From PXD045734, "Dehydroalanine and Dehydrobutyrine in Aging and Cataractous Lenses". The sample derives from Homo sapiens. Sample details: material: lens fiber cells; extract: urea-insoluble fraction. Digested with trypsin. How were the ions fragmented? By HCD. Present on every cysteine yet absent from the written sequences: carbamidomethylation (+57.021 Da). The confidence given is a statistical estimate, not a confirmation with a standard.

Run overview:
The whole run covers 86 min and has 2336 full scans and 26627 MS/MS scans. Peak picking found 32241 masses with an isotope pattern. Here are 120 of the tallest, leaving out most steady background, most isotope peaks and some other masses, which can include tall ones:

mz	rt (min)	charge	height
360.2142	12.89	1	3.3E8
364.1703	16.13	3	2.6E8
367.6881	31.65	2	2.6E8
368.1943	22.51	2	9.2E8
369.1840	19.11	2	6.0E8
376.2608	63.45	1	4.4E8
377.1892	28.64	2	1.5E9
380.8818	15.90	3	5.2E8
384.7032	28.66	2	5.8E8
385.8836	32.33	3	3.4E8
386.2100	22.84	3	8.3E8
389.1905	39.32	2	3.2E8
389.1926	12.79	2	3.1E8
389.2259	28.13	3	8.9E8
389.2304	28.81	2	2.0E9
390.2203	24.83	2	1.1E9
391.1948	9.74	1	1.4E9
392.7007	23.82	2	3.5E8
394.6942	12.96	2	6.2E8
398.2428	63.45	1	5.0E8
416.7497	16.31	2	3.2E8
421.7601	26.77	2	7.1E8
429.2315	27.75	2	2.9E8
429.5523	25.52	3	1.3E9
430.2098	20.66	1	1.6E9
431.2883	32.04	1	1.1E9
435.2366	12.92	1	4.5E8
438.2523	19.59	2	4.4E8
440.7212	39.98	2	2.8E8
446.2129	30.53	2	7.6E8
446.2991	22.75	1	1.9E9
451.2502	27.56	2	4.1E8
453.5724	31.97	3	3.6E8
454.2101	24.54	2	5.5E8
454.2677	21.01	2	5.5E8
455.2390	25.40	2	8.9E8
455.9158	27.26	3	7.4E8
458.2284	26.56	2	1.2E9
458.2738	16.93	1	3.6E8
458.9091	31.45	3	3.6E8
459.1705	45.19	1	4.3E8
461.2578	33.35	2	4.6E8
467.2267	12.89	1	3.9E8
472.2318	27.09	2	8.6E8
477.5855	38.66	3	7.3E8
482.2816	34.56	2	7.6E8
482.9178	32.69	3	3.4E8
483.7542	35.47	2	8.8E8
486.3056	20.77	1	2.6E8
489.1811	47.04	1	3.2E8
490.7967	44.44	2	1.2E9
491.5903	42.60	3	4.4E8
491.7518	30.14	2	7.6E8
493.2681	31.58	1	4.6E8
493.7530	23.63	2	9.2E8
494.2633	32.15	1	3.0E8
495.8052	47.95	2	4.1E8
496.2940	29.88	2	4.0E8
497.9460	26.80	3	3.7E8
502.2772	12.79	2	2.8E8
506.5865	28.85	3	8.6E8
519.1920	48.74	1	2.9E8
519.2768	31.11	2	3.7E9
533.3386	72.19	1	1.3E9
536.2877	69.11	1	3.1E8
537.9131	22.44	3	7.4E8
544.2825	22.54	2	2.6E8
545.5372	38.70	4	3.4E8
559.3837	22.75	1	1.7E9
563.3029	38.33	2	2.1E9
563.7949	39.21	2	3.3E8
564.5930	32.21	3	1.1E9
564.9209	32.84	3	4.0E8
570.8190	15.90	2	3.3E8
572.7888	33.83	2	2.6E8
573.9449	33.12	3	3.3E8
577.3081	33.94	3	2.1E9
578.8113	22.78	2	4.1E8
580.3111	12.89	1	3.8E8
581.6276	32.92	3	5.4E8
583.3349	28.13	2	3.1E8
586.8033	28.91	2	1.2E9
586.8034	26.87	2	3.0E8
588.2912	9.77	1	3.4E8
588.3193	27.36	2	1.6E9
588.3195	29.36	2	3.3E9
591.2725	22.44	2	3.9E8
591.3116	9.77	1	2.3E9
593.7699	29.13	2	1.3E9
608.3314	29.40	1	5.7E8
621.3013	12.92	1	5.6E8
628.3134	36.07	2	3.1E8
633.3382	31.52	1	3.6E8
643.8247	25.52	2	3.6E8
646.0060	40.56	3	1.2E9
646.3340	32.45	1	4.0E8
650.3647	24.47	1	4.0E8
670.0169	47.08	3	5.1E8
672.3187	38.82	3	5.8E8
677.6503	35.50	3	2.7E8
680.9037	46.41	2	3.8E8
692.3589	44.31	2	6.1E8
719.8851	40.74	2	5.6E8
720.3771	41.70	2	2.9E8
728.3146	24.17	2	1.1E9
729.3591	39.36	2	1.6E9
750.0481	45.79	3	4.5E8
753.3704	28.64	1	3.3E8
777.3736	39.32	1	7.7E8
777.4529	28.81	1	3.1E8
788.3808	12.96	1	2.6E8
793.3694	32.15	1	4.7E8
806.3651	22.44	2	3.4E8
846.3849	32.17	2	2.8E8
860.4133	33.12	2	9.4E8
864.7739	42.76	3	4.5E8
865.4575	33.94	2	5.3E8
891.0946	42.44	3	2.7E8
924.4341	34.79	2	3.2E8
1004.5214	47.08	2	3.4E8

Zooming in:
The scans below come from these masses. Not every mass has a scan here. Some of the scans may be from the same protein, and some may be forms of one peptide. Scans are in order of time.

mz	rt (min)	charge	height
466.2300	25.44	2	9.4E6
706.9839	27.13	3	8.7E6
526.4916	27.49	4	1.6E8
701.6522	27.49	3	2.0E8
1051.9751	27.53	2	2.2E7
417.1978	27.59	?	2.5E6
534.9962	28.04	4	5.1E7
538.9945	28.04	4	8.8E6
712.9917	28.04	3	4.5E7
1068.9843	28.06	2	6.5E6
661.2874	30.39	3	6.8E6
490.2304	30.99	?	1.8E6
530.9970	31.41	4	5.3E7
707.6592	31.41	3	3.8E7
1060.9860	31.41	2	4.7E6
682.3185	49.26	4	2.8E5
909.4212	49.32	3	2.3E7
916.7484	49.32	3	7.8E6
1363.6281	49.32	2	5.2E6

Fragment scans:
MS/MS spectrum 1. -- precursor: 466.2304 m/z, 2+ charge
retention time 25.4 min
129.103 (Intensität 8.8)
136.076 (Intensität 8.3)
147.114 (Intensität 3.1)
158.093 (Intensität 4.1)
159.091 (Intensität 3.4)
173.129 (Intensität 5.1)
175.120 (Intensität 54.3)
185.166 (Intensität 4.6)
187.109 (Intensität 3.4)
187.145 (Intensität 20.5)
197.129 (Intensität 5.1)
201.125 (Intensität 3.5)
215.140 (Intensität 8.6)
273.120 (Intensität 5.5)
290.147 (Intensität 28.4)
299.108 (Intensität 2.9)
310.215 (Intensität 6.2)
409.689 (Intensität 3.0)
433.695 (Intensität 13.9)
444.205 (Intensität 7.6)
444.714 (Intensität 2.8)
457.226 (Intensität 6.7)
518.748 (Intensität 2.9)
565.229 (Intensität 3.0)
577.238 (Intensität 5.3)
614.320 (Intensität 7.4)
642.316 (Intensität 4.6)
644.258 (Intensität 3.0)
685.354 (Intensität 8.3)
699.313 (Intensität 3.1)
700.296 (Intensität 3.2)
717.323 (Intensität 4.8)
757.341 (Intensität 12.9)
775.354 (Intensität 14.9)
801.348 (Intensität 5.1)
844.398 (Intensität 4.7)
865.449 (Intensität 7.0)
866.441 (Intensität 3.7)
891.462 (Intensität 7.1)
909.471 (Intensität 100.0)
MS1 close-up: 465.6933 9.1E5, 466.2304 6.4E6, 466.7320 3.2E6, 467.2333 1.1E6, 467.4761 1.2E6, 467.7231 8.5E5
Peptide candidates:
- ITLYEDR with a sodium ion in place of a proton (+21.982 Da); the site is not settled, probability 90%
Ions assigned:
mz,ion
175.120,y1+
290.147,y2+
717.323,y5+
409.689,y6++
215.140,b2+
642.316,b5+
757.341,b6+
158.093,y1-NH3+
273.120,y2-NH3+
699.313,y5-H2O+
700.296,y5-NH3+
801.348,y6-NH3+
197.129,b2-H2O+
310.215,b3-H2O+
187.145,a2+
614.320,a5+
457.226,parent-H2O++
136.076,Y immonium

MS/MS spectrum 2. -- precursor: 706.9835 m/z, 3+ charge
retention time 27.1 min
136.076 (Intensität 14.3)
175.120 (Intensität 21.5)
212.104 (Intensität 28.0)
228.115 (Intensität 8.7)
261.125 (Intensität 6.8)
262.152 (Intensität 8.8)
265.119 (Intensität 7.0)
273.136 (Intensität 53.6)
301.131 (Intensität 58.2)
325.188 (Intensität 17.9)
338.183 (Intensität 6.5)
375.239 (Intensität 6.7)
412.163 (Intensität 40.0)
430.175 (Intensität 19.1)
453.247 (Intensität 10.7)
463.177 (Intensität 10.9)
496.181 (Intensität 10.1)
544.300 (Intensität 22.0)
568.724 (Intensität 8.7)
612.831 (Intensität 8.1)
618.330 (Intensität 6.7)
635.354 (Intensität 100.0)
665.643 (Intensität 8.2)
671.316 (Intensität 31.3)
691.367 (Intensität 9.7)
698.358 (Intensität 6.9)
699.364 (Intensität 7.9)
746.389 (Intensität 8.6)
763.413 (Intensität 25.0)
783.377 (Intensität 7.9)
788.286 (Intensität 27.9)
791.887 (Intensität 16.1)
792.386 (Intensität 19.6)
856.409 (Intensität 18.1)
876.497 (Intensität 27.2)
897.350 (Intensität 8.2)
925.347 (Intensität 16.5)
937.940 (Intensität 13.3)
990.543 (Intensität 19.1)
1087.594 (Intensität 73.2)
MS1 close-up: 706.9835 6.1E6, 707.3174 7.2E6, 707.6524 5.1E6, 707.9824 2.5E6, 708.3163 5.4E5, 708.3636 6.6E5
Peptide candidates: unidentified

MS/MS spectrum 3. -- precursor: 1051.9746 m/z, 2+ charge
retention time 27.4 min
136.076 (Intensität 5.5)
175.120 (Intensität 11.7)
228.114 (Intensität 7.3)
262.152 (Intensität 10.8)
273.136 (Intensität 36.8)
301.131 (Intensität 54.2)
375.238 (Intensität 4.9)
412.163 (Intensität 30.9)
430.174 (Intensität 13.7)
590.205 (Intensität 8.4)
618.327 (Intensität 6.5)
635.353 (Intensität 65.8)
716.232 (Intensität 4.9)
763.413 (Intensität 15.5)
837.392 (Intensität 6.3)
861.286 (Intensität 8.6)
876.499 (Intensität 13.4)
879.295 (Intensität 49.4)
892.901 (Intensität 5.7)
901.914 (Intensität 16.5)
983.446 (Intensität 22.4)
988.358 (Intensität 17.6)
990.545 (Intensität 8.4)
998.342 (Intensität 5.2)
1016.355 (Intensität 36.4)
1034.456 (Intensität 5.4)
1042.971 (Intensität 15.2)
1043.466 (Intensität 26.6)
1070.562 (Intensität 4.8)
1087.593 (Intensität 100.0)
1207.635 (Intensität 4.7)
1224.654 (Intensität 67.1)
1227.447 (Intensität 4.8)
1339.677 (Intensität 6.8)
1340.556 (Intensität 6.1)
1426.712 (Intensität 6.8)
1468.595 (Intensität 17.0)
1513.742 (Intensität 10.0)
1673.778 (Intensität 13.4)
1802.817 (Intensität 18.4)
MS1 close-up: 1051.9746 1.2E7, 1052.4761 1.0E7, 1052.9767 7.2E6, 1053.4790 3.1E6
Peptide candidates:
- HYECSSDHPNLQPYLSR, probability 99%
Ions assigned:
mz,ion
175.120,y1+
262.152,y2+
375.238,y3+
635.353,y5+
763.413,y6+
876.499,y7+
990.545,y8+
1087.593,y9+
1224.654,y10+
1339.677,y11+
1426.712,y12+
1513.742,y13+
1673.778,y14+
837.392,y14++
1802.817,y15+
901.914,y15++
983.446,y16++
301.131,b2+
430.174,b3+
590.205,b4+
879.295,b7+
1016.355,b8+
1227.447,b10+
1468.595,b12+
618.327,y5-NH3+
1070.562,y9-NH3+
1207.635,y10-NH3+
892.901,y15-H2O++
412.163,b3-H2O+
861.286,b7-H2O+
998.342,b8-H2O+
273.136,a2+
988.358,a8+
1042.971,parent-H2O++
1043.466,parent-NH3++
136.076,Y immonium

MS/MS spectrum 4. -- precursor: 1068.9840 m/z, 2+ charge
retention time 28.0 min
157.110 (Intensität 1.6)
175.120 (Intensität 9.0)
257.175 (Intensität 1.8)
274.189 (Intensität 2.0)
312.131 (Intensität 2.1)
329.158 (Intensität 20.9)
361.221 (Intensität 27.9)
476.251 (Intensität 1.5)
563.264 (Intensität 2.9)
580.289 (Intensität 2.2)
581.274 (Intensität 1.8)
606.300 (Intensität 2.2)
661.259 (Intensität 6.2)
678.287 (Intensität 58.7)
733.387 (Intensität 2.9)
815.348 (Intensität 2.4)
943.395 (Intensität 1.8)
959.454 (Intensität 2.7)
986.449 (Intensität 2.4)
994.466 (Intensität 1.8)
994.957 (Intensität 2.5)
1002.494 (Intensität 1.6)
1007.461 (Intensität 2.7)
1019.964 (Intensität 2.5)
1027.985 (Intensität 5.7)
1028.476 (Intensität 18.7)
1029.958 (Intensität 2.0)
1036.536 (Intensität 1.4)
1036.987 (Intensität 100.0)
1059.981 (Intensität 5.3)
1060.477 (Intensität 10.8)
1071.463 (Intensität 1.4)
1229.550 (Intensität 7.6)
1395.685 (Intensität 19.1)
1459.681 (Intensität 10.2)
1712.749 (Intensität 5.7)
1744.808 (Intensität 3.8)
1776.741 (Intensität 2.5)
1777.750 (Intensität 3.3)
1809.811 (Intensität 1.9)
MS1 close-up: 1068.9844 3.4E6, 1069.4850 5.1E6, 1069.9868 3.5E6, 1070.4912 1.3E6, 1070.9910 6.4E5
Peptide candidates:
- RGDYADHQQWM(ox)GLSDSVR, probability 99%
Ions assigned:
mz,ion
175.120,y1+
274.189,y2+
361.221,y3+
476.251,y4+
733.387,y7+
1459.681,y12+
329.158,b3+
563.264,b5+
678.287,b6+
815.348,b7+
1071.463,b9+
1776.741,b15+
157.110,y1-H2O+
1395.685,y12-CH4SO+
1744.808,y15-CH4SO+
312.131,b3-NH3+
661.259,b6-NH3+
1712.749,b15-CH4SO+
1036.987,parent-CH4SO++
1059.981,parent-H2O++
1060.477,parent-NH3++
1777.750,b15+ isotope

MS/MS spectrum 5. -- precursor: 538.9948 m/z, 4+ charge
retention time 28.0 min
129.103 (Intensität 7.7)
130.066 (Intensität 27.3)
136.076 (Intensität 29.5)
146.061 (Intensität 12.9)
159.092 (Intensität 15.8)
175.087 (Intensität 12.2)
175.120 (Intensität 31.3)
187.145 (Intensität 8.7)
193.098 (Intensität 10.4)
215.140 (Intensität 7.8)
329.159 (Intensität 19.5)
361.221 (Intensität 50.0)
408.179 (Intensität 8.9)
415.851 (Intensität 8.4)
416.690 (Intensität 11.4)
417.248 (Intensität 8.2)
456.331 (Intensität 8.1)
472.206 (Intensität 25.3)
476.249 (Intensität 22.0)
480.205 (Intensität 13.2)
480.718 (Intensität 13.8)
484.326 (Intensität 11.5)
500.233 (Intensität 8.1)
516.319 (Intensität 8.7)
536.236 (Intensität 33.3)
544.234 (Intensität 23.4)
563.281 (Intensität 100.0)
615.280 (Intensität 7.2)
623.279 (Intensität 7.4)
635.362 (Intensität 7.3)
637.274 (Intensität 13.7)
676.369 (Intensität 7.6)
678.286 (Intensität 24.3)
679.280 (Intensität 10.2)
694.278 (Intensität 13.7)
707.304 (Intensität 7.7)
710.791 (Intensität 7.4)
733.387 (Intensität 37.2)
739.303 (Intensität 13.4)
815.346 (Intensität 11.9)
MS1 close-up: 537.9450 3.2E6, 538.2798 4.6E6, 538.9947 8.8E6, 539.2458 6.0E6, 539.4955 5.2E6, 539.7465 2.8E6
Compared with scan 4, the neutral mass is about 16.00 Da heavier. The peaks in common include scan 4's b3+, b6+, b7+, y1+, y3+, y4+ and y7+.
Peptide candidates:
- RGDYADHQQW(ox)M(ox)GLSDSVR, probability 70%
Ions assigned:
mz,ion
175.120,y1+
361.221,y3+
476.249,y4+
563.281,y5+
676.369,y6+
733.387,y7+
329.159,b3+
678.286,b6+
815.346,b7+
408.179,b7++
472.206,b8++
536.236,b9++
637.274,b10++
710.791,b11++
739.303,b12++
136.076,Y immonium
159.092,W immonium

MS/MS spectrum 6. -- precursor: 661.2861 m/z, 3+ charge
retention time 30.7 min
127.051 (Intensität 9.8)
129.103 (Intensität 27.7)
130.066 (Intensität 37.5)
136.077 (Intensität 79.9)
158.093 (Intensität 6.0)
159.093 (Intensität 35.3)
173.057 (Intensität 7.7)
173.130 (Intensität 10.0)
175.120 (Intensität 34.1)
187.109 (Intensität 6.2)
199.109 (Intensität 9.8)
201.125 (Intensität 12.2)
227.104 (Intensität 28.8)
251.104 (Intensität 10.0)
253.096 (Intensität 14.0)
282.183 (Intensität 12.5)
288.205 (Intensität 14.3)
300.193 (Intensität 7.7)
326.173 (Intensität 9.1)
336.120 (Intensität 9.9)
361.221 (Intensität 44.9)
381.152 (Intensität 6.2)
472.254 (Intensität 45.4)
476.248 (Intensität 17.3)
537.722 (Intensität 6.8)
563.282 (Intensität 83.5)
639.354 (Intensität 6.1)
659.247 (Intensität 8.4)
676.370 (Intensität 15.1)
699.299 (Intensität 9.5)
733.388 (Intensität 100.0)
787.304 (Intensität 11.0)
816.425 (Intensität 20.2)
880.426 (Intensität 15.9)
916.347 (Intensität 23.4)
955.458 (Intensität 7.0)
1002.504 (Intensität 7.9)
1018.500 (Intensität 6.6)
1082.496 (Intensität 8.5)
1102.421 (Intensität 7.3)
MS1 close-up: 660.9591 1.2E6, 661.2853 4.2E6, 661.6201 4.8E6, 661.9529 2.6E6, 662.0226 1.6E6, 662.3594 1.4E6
Relative to scan 4, this peptide measures about 155.12 Da lighter. Recurring here: scan 4's y1+, y3+, y4+ and y7+. Moved by the same mass: that scan's b9+ to 916.347 (b8+ here).
Peptide candidates:
- GDYADHQQ(deam)WM(ox)GLSDSVR, probability 90%
- GDYADHQ(deam)QWM(ox)GLSDSVR, probability 10%
Positional isomers that this scan does not fully resolve.
Ions assigned under the best match:
mz,ion
175.120,y1+
361.221,y3+
476.248,y4+
563.282,y5+
676.370,y6+
733.388,y7+
880.426,y8+
173.057,b2+
336.120,b3+
659.247,b6+
787.304,b7+
916.347,b8+
1102.421,b9+
158.093,y1-NH3+
816.425,y8-CH4SO+
1002.504,y9-CH4SO+
173.130,int(LS-CO)
187.109,int(SV)
201.125,int(LS)
253.096,int(DH)
381.152,int(DHQ)
136.077,Y immonium
159.093,W immonium

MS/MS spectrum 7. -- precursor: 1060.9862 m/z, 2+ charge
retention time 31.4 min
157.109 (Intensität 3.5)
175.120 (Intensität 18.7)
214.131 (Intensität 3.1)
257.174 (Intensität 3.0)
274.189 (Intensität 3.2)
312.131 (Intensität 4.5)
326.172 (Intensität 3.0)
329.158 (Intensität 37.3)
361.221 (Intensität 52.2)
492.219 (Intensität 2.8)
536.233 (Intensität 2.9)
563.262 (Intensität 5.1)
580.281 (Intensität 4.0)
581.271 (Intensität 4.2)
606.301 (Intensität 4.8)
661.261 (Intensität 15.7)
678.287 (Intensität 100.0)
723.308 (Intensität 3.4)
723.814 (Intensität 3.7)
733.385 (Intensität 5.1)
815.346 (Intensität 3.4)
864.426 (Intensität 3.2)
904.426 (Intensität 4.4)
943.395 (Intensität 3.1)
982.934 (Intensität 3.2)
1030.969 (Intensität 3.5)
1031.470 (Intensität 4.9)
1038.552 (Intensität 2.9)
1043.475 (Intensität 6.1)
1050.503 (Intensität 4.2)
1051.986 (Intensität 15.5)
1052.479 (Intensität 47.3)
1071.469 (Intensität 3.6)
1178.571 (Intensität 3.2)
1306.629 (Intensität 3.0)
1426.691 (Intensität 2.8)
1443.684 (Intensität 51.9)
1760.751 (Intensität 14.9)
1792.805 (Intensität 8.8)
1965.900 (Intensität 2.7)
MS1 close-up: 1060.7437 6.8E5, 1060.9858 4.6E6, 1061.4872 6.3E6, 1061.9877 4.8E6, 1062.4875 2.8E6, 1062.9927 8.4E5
Against scan 4, the neutral mass is about 16.00 Da lighter. Recurring here: scan 4's b5+, b6+, b7+, b9+, y1+, y2+, y3+ and y7+. Shifted by that mass: that scan's b15+ to 1760.751, y12+ to 1443.684.
Peptide candidates:
- RGDYADHQQWMGLSDSVR, probability 99%
Ions assigned:
mz,ion
175.120,y1+
274.189,y2+
361.221,y3+
733.385,y7+
864.426,y8+
1050.503,y9+
1178.571,y10+
1306.629,y11+
1443.684,y12+
1792.805,y15+
982.934,y17++
214.131,b2+
329.158,b3+
492.219,b4+
563.262,b5+
678.287,b6+
815.346,b7+
943.395,b8+
1071.469,b9+
536.233,b9++
723.308,b12++
1760.751,b15+
157.109,y1-H2O+
581.271,y10-NH3++
312.131,b3-NH3+
661.261,b6-NH3+
1043.475,a9+
1051.986,parent-H2O++
1052.479,parent-NH3++
723.814,b12++ isotope

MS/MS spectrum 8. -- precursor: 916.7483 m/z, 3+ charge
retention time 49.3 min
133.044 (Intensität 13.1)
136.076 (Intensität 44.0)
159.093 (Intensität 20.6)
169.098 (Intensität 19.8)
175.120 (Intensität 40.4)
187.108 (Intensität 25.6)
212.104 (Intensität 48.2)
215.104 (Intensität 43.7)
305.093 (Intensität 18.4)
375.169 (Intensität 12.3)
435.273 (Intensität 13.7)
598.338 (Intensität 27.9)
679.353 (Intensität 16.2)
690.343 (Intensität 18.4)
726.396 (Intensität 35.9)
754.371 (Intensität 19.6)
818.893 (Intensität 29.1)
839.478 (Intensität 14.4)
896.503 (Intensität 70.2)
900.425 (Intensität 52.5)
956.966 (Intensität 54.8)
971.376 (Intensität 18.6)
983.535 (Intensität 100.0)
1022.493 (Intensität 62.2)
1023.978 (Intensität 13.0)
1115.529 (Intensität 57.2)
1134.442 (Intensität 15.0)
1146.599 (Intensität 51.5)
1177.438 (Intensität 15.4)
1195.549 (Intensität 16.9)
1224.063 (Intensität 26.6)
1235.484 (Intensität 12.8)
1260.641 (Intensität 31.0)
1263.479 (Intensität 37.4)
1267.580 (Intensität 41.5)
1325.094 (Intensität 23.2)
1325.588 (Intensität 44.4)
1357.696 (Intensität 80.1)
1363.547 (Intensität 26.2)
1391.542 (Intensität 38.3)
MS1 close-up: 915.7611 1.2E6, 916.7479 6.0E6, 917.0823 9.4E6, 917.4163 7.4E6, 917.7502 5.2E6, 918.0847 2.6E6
Peptide candidates:
- VDSGCWMLYEQPNYSGLQYFLR and a sodium ion in place of a proton (+21.982 Da), position not fixed by the fragments, probability 90%
Ions assigned:
mz,ion
175.120,y1+
435.273,y3+
598.338,y4+
726.396,y5+
839.478,y6+
896.503,y7+
983.535,y8+
1146.599,y9+
1260.641,y10+
1357.696,y11+
679.353,y11++
818.893,y13++
900.425,y14++
956.966,y15++
1022.493,y16++
1115.529,y17++
1195.549,y18++
1224.063,y19++
1267.580,y20++
1325.094,y21++
215.104,b2+
1263.479,b10+
1391.542,b11+
187.108,a2+
1235.484,a10+
1363.547,a11+
212.104,int(PN)
305.093,int(SGC)
375.169,int(PNY)
133.044,C(cam) immonium
136.076,Y immonium
159.093,W immonium
1325.588,y21++ isotope

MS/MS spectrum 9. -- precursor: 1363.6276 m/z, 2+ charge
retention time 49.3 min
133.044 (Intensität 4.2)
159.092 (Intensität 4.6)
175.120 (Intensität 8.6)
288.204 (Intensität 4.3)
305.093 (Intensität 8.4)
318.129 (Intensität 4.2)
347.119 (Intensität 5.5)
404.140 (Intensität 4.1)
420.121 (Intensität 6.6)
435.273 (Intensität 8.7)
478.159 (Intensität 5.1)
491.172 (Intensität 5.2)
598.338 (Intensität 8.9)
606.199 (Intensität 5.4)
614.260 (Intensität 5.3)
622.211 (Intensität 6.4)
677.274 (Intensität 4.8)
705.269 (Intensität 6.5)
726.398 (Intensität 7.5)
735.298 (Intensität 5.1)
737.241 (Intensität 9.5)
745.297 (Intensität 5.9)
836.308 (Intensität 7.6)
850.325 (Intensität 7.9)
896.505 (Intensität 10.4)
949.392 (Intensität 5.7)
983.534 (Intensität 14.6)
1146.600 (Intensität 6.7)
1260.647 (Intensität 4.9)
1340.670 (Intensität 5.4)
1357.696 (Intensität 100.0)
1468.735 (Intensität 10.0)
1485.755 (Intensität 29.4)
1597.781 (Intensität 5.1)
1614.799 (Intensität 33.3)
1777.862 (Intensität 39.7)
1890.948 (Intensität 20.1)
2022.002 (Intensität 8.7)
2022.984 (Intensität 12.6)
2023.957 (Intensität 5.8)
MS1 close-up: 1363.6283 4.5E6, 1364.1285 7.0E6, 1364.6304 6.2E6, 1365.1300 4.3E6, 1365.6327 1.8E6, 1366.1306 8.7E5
Compared with scan 8, this peptide measures about 21.98 Da lighter. The peaks in common include that scan's y3+, y4+, y5+, y7+, y8+, y9+, y10+ and y11+.
Peptide candidates:
- VDSGCWMLYEQPNYSGLQYFLR, probability 99%
Ions assigned:
mz,ion
175.120,y1+
288.204,y2+
435.273,y3+
598.338,y4+
726.398,y5+
896.505,y7+
983.534,y8+
1146.600,y9+
1260.647,y10+
1357.696,y11+
1485.755,y12+
1614.799,y13+
1777.862,y14+
1890.948,y15+
2022.002,y16+
705.269,b6+
836.308,b7+
949.392,b8+
1340.670,y11-NH3+
1468.735,y12-NH3+
1597.781,y13-NH3+
677.274,a6+
305.093,int(SGC)
318.129,int(WM)
347.119,int(CW)
404.140,int(GCW)
420.121,int(DSGC)
478.159,int(CWM)
491.172,int(SGCW)
133.044,C(cam) immonium
159.092,W immonium

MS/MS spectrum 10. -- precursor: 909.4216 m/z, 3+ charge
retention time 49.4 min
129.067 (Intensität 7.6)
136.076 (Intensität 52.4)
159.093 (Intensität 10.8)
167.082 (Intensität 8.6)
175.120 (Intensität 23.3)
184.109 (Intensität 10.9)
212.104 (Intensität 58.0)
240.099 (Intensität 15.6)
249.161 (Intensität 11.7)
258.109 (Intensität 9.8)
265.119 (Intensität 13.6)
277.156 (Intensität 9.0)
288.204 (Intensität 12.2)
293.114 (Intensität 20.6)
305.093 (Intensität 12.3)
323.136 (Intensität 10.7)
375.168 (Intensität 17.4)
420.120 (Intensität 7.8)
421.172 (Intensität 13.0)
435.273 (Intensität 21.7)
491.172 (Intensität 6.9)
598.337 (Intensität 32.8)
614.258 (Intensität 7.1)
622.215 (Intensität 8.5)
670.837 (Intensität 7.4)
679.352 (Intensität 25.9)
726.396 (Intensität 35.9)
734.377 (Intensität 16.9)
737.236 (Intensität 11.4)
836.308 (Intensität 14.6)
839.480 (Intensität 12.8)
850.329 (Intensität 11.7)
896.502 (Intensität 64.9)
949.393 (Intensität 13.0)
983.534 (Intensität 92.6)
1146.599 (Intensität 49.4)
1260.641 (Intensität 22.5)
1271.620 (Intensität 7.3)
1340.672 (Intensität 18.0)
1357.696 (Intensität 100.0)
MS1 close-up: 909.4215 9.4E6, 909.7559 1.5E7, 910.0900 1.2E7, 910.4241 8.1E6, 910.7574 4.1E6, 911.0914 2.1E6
The same neutral mass as scan 9, at another charge and at about the same time. Recurring here: scan 9's y3+, y4+, y5+, y7+, y8+, y9+, y10+ and y11+.
Peptide candidates:
- VDSGCWMLYEQPNYSGLQYFLR, probability 99%
Ions assigned:
mz,ion
175.120,y1+
288.204,y2+
435.273,y3+
598.337,y4+
726.396,y5+
839.480,y6+
896.502,y7+
983.534,y8+
1146.599,y9+
1260.641,y10+
1357.696,y11+
679.352,y11++
836.308,b7+
949.393,b8+
1340.672,y11-NH3+
670.837,y11-NH3++
734.377,y12-H2O++
184.109,int(PN-CO)
212.104,int(PN)
240.099,int(EQ-H2O)
249.161,int(LY-CO)
258.109,int(EQ)
265.119,int(YE-CO)
277.156,int(LY)
293.114,int(YE)
305.093,int(SGC)
375.168,int(PNY)
420.120,int(DSGC)
421.172,int(YEQ)
491.172,int(SGCW)
136.076,Y immonium
159.093,W immonium

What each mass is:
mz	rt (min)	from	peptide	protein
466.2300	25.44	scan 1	ITLYEDR, carrying a sodium ion in place of a proton (+21.982 Da) at an undetermined site	CRYGD (or a close relative)
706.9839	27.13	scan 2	unknown	-
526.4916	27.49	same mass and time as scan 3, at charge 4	HYECSSDHPNLQPYLSR	CRYGD
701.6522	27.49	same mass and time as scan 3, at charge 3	HYECSSDHPNLQPYLSR	CRYGD
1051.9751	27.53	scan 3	HYECSSDHPNLQPYLSR	CRYGD
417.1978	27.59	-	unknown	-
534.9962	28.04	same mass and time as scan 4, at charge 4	RGDYADHQQWM(ox)GLSDSVR	CRYGD
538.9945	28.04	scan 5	RGDYADHQQW(ox)M(ox)GLSDSVR (uncertain)	CRYGD, if the peptide is right
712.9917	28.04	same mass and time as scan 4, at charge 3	RGDYADHQQWM(ox)GLSDSVR	CRYGD
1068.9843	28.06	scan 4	RGDYADHQQWM(ox)GLSDSVR	CRYGD
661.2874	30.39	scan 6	GDYADHQQ(deam)WM(ox)GLSDSVR (site uncertain)	CRYGD
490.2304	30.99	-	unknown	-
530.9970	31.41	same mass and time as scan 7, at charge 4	RGDYADHQQWMGLSDSVR	CRYGD
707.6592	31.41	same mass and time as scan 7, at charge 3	RGDYADHQQWMGLSDSVR	CRYGD
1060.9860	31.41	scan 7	RGDYADHQQWMGLSDSVR	CRYGD
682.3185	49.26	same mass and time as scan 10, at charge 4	VDSGCWMLYEQPNYSGLQYFLR	CRYGD
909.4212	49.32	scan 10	VDSGCWMLYEQPNYSGLQYFLR	CRYGD
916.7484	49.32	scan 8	VDSGCWMLYEQPNYSGLQYFLR with a sodium ion in place of a proton (+21.982 Da); the site is not settled	CRYGD
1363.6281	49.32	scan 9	VDSGCWMLYEQPNYSGLQYFLR	CRYGD

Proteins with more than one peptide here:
- Scans 1, 3, 4, 6, 7, 8, 9 and 10: 5 peptides of Gamma-crystallin D (CRYGD, P07320). These scans cover residues 4-10, 16-32 and 38-77 of its 174 residues. 1 of the peptides could also come from a close relative. Scan 5 may belong here too.